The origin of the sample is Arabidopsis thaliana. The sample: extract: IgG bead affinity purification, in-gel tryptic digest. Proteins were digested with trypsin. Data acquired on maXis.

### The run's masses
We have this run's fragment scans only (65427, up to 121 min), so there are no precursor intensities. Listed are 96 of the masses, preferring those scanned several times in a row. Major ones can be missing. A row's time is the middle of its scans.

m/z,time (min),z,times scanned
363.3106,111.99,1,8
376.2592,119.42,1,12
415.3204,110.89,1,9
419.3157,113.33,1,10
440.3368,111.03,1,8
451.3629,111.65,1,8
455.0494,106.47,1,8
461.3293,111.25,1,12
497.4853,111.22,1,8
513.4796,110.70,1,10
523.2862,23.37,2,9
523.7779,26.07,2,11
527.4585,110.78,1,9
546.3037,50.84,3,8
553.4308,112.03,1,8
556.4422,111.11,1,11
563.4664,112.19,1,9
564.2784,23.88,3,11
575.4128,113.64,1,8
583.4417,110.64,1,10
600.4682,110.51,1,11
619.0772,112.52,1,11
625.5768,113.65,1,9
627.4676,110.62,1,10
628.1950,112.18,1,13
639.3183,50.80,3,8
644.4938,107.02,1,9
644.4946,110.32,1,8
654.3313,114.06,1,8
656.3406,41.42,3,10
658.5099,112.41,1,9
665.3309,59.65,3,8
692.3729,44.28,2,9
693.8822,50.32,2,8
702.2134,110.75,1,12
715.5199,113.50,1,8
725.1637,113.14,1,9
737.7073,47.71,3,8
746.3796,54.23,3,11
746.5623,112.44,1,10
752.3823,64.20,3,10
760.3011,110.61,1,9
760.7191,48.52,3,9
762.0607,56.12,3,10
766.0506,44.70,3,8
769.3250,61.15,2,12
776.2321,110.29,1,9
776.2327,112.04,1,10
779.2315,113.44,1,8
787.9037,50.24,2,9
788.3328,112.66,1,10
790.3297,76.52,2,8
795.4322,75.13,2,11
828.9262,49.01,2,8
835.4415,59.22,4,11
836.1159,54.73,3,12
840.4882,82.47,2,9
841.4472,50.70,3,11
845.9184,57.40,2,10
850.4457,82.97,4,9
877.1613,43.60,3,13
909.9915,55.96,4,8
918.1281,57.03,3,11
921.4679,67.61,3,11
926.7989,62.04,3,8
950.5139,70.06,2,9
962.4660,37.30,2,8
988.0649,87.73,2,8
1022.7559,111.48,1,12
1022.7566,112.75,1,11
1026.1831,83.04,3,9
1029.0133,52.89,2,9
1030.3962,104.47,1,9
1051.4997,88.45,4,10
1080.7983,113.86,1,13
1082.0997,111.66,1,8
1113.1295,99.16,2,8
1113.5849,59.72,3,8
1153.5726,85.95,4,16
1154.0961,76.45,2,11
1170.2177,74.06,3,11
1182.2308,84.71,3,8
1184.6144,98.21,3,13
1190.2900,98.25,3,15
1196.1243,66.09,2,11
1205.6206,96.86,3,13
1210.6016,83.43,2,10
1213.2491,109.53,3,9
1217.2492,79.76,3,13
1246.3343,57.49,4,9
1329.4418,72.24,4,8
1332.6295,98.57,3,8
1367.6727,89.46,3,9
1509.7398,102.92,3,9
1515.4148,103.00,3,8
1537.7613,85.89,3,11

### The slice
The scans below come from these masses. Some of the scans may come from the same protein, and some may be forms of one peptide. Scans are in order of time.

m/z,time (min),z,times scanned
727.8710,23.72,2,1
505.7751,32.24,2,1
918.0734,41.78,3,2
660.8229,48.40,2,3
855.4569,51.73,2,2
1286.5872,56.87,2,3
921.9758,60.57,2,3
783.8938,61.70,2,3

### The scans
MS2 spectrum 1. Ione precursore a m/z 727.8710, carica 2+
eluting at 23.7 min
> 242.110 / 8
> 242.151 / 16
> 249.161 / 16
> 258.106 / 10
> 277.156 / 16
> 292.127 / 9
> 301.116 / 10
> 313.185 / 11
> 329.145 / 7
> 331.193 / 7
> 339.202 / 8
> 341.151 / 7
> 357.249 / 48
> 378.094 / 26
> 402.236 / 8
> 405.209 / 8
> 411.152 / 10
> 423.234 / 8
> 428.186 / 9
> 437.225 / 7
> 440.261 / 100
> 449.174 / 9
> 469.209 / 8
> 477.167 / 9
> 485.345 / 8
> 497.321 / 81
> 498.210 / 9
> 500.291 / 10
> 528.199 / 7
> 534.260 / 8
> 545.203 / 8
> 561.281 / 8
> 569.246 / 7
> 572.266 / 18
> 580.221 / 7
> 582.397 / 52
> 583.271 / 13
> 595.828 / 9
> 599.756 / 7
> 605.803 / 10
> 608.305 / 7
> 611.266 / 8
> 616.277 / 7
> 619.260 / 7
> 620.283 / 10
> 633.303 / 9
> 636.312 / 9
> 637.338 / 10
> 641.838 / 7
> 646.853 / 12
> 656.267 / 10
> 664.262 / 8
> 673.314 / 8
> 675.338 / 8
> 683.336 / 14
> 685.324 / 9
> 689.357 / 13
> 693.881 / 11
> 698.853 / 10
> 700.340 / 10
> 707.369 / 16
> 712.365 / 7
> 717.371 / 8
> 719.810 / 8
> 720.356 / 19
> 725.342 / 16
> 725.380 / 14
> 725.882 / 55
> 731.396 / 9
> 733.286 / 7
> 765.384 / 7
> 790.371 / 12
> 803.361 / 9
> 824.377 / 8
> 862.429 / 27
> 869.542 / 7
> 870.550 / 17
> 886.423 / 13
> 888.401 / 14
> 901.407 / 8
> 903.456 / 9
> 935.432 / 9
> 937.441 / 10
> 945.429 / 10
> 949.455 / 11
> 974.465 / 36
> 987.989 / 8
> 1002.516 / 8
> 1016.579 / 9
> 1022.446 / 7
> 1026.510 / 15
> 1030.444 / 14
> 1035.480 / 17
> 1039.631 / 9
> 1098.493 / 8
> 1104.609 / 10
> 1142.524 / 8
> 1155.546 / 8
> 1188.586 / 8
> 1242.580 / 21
Best match: IVSENWNDPPKR 90%
Peak identities:
* 497.321 = y4
* 1026.510 = y8
* 1155.546 = y9 +E
* 1242.580 = y10 +S

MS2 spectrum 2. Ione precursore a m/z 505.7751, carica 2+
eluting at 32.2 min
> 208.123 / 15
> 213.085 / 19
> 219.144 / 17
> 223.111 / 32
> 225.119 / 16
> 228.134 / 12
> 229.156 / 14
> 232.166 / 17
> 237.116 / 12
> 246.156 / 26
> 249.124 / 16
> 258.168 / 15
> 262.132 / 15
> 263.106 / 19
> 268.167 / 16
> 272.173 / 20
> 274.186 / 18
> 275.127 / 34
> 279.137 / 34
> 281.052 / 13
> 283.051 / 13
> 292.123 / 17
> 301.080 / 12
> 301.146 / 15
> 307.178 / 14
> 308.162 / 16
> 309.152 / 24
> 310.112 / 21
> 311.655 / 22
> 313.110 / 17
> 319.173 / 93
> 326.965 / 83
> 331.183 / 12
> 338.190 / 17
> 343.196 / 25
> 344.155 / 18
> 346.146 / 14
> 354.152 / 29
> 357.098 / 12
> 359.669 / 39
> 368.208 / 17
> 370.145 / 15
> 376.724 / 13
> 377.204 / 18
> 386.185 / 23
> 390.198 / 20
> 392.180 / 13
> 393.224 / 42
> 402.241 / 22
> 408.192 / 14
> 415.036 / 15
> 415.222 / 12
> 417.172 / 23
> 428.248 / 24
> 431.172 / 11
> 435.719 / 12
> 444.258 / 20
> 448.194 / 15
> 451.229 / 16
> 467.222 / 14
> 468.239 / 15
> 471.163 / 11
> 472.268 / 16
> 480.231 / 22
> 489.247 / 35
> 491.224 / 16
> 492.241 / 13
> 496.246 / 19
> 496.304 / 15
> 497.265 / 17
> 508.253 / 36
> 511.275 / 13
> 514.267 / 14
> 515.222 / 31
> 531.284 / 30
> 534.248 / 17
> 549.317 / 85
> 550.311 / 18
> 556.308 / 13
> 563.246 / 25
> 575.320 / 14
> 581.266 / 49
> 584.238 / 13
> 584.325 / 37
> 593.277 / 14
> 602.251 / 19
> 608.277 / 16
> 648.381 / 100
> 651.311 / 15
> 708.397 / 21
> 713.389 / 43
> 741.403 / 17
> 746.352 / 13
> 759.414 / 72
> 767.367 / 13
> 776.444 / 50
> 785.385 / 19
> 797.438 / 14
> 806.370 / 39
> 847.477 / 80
Best match: YAQVFQVR 99%
Peak identities:
* 274.186 = y2 +VR
* 402.241 = y3 +Q
* 549.317 = y4 +F
* 648.381 = y5 +V
* 776.444 = y6 +Q
* 847.477 = y7 +A
* 759.414 = y6-NH3
* 346.146 = b3-NH3
* 497.265 = precursor-NH3++

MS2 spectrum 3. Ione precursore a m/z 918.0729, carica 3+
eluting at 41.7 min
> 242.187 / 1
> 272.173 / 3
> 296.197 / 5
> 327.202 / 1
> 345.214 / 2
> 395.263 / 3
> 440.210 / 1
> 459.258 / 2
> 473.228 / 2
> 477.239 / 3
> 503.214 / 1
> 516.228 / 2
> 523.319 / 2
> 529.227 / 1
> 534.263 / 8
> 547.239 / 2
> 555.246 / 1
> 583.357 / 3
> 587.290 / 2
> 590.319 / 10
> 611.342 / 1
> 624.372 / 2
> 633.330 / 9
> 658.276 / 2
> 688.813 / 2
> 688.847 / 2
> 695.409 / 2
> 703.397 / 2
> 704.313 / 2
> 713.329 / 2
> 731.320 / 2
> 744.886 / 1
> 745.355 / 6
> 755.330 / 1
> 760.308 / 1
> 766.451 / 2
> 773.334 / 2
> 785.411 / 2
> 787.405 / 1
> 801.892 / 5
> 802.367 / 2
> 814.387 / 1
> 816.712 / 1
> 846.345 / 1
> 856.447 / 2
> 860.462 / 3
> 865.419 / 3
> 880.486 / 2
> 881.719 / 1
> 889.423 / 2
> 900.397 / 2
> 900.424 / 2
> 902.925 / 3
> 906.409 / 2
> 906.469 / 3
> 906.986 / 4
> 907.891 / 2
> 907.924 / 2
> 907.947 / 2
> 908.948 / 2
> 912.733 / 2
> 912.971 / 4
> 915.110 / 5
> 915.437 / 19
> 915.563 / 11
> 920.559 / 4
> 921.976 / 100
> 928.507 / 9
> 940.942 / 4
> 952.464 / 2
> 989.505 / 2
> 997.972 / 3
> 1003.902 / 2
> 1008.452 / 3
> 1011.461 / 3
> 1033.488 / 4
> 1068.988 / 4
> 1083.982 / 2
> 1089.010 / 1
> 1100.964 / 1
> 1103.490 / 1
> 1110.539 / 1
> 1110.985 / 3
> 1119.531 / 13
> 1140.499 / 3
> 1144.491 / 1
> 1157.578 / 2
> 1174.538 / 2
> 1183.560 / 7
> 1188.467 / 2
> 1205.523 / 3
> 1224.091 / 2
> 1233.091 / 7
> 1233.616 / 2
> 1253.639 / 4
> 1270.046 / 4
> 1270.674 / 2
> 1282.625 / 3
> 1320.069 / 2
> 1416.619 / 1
Best match: LTEEEEDEEC(cam)LKEEEGGIVGSGGTR 90%
Peak identities:
* 477.239 = y5
* 534.263 = y6 +G
* 633.330 = y7 +V
* 860.462 = y10 +GGI
* 989.505 = y11 +E
* 744.886 = y15++
* 889.423 = y17++ +EC(cam)
* 1011.461 = y19++ +DE
* 1140.499 = y21++ +EE
* 1320.069 = y24++ +TEE
* 473.228 = b4
* 731.320 = b6 +EE
* 846.345 = b7 +D
* 1003.902 = b17++
* 1100.964 = b19-H2O++

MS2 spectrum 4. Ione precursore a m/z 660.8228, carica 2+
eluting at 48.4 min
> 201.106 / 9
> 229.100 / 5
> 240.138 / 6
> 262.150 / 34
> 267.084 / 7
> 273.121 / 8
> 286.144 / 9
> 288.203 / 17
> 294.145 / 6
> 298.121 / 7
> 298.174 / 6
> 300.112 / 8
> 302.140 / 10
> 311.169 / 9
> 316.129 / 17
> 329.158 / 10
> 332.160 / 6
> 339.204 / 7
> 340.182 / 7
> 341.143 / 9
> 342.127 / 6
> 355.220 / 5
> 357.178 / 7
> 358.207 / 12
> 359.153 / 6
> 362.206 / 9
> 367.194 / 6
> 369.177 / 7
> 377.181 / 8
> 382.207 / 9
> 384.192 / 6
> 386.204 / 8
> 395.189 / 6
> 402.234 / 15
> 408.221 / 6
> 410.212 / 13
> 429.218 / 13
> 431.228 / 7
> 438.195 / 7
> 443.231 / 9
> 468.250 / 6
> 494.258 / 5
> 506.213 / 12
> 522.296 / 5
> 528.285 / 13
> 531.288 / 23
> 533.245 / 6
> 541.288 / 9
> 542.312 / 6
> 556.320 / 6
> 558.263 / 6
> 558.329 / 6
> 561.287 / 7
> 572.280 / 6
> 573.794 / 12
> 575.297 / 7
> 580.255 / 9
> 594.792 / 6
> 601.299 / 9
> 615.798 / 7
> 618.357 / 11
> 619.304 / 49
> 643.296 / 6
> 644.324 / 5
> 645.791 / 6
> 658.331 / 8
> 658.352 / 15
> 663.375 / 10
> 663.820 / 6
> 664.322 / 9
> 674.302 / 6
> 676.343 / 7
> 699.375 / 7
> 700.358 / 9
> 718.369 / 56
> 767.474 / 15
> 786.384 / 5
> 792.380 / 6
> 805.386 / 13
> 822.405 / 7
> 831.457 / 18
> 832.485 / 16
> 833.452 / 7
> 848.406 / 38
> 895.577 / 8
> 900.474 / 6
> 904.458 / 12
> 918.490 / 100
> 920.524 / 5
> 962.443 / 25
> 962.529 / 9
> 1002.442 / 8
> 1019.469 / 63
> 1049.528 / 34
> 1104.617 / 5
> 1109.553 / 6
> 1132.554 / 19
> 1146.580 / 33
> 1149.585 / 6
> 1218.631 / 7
Best match: STLGNWMNEIR 99%
Peak identities:
* 288.203 = y2 +IR
* 531.288 = y4 +NE
* 848.406 = y6 +WM
* 962.443 = y7 +N
* 1019.469 = y8 +G
* 1132.554 = y9 +L
* 1002.442 = y8-NH3
* 558.263 = y9-NH3++

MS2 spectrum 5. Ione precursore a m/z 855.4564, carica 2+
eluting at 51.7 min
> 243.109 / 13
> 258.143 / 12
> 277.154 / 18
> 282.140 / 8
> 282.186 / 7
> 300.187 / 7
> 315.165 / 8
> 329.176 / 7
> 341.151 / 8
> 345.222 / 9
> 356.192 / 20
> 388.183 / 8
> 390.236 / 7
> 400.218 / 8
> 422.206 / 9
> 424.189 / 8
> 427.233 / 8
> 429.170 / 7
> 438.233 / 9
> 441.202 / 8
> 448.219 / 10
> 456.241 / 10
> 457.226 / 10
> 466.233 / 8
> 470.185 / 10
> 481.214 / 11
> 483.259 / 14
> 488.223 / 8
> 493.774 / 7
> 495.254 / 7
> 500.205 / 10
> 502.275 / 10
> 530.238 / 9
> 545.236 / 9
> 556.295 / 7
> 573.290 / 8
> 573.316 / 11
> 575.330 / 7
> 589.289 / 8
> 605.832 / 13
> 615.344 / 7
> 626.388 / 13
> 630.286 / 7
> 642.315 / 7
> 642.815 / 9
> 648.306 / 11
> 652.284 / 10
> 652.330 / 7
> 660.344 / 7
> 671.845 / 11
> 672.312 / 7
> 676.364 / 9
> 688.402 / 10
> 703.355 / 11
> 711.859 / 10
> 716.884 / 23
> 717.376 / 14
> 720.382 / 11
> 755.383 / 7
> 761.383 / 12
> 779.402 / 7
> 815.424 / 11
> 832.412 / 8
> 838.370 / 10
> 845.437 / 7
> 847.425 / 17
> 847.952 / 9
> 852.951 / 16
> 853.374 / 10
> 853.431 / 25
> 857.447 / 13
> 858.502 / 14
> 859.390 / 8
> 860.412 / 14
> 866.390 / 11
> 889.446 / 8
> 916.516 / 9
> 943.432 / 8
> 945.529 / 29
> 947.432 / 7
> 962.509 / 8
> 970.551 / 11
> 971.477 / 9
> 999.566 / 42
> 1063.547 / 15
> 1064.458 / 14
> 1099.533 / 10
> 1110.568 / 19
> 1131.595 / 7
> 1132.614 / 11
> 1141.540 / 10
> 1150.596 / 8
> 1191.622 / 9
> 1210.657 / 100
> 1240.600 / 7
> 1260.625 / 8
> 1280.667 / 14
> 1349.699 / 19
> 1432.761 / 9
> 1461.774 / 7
Best match: YLLQQTELFAHFAK as its M+1 isotope 90%
Peak identities:
* 502.275 = y4
* 573.316 = y5 +A
* 720.382 = y6 +F
* 962.509 = y8 +EL
* 1063.547 = y9 +T
* 1191.622 = y10 +Q
* 660.344 = y11++ +Q
* 1432.761 = y12 +L
* 716.884 = y12++
* 277.154 = b2 +YL
* 390.236 = b3 +L
* 556.295 = y5-NH3
* 703.355 = y6-NH3

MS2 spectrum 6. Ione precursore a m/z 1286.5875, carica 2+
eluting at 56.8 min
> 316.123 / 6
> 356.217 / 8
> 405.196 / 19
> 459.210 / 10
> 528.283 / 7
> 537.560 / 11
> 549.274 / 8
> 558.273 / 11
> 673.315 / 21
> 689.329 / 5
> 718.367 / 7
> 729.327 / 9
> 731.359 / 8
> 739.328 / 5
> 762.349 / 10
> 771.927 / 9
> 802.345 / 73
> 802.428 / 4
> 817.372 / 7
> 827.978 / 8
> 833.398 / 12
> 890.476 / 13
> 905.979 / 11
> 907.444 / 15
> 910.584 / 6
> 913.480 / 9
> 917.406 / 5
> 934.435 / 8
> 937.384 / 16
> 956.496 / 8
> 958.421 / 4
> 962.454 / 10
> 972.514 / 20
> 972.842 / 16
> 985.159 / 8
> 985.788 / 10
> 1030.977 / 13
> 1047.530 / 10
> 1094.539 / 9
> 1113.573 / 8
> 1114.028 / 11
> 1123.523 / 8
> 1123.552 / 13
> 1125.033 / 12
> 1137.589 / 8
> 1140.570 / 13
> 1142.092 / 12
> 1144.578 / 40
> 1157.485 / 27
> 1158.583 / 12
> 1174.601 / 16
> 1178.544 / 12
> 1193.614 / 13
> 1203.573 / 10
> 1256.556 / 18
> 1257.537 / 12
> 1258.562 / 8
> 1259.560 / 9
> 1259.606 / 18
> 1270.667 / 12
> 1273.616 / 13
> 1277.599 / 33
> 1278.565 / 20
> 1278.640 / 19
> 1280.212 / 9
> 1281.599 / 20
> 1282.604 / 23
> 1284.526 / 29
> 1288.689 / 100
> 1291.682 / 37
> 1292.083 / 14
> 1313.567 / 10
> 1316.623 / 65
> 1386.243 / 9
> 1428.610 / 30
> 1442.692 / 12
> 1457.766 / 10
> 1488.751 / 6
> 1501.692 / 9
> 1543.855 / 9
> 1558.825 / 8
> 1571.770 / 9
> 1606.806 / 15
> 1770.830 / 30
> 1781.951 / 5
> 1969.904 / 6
Best match: DTIEVDEPEEVGDPLTAEEVEEK 99%
Peak identities:
* 405.196 = y3 +EEK
* 762.349 = y6 +EEV
* 833.398 = y7 +A
* 934.435 = y8 +T
* 1047.530 = y9 +L
* 1144.578 = y10 +P
* 1259.606 = y11 +D
* 1316.623 = y12 +G
* 1770.830 = y16
* 1178.544 = y21++
* 459.210 = b4
* 558.273 = b5 +V
* 673.315 = b6 +D
* 802.345 = b7 +E
* 1157.485 = b10 +PEE
* 1256.556 = b11 +V
* 1313.567 = b12 +G
* 1428.610 = b13 +D
* 917.406 = y8-NH3
* 1277.599 = precursor-H2O++

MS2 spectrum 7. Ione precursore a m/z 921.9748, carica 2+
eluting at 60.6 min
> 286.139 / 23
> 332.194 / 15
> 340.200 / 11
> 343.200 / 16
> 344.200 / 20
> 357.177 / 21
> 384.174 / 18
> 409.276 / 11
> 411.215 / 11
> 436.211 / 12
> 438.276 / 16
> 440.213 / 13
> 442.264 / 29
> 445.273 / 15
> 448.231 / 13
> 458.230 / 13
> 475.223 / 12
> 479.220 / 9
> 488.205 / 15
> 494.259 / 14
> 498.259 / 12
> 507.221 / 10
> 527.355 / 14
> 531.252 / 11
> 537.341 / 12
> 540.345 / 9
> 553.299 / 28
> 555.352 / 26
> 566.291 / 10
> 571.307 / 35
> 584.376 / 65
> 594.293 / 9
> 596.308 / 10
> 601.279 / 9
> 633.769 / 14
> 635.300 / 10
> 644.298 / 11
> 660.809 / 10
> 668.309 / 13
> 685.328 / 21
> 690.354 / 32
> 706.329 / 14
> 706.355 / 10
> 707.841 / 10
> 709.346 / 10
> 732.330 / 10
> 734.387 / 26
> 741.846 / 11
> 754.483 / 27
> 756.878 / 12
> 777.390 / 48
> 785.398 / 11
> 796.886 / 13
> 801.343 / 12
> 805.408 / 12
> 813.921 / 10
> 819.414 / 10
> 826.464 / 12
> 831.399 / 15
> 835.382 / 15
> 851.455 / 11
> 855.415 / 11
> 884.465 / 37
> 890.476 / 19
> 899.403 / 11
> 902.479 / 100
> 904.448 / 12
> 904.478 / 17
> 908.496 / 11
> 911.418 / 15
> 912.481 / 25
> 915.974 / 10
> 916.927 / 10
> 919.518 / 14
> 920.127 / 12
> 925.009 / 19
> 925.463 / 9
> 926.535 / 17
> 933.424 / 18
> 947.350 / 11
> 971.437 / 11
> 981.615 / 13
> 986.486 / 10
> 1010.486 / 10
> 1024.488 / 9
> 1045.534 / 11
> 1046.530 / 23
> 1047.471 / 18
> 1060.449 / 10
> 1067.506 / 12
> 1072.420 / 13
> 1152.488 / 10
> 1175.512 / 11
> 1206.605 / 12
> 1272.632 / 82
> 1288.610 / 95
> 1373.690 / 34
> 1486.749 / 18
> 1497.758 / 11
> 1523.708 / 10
Best match: DIGALTPEEELTELGQK 90%
Peak identities:
* 332.194 = y3 +GQK
* 445.273 = y4 +L
* 1046.530 = y9
* 1272.632 = y11 +PE
* 1373.690 = y12 +T
* 1486.749 = y13 +L
* 286.139 = b3 +DIG
* 357.177 = b4 +A
* 571.307 = b6 +LT
* 553.299 = b6-H2O

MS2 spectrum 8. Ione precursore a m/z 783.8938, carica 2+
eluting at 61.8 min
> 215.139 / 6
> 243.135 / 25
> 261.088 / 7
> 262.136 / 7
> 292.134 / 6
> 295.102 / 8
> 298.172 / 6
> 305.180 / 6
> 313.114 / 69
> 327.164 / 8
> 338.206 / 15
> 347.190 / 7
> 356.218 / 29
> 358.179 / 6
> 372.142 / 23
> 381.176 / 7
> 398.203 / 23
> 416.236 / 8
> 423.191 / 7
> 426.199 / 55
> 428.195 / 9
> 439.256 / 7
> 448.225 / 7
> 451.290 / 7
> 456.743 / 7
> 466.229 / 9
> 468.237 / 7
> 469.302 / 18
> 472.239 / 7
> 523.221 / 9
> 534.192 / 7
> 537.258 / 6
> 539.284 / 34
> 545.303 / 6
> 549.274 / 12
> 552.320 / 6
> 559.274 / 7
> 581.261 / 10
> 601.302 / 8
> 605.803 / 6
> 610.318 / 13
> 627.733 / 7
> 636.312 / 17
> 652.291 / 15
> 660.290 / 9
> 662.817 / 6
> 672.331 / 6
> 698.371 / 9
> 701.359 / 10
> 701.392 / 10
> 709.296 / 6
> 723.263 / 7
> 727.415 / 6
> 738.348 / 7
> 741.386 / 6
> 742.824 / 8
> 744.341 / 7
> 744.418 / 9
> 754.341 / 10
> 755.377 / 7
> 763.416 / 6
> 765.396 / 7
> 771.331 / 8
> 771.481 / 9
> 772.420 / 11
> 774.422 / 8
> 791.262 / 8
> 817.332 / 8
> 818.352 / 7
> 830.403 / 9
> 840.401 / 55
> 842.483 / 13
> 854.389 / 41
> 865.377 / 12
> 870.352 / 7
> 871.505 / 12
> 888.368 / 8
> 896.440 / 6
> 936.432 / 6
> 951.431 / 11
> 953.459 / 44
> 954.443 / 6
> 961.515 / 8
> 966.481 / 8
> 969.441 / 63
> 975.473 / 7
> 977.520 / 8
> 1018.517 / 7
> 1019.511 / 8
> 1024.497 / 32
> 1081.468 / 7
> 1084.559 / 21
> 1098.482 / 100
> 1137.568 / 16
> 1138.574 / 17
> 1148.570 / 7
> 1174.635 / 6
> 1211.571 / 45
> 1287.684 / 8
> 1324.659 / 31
Best match: ELLLEEGFSTWSR 99%
Peak identities:
* 448.225 = y3 +WSR
* 549.274 = y4 +T
* 636.312 = y5 +S
* 840.401 = y7 +GF
* 969.441 = y8 +E
* 1098.482 = y9 +E
* 1211.571 = y10 +L
* 1324.659 = y11 +L
* 662.817 = y11++
* 243.135 = b2 +EL
* 356.218 = b3 +L
* 469.302 = b4 +L
* 1018.517 = b9
* 951.431 = y8-H2O
* 1081.468 = y9-NH3
* 338.206 = b3-H2O
* 451.290 = b4-H2O
* 215.139 = a2

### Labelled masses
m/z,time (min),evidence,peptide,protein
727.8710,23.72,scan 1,IVSENWNDPPKR,CHR17
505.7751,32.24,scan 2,YAQVFQVR,CHR17
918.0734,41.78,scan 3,LTEEEEDEEC(cam)LKEEEGGIVGSGGTR,CHR17
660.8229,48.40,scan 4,STLGNWMNEIR,CHR17 (or a close relative)
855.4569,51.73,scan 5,YLLQQTELFAHFAK as its M+1 isotope,CHR17 (or a close relative)
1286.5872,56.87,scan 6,DTIEVDEPEEVGDPLTAEEVEEK,CHR17
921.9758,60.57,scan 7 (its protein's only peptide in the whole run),DIGALTPEEELTELGQK,NIH (rests on one peptide)
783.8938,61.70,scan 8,ELLLEEGFSTWSR,CHR17

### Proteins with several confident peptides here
- Scans 1, 2, 3, 4, 5, 6 and 8: 7 peptides of ISWI chromatin-remodeling complex ATPase CHR17 (CHR17, F4JY24). These scans cover residues 125-138, 158-182, 253-263, 738-749, 817-852 and 888-895 of its 1069 residues. 2 of the peptides could also come from a close relative.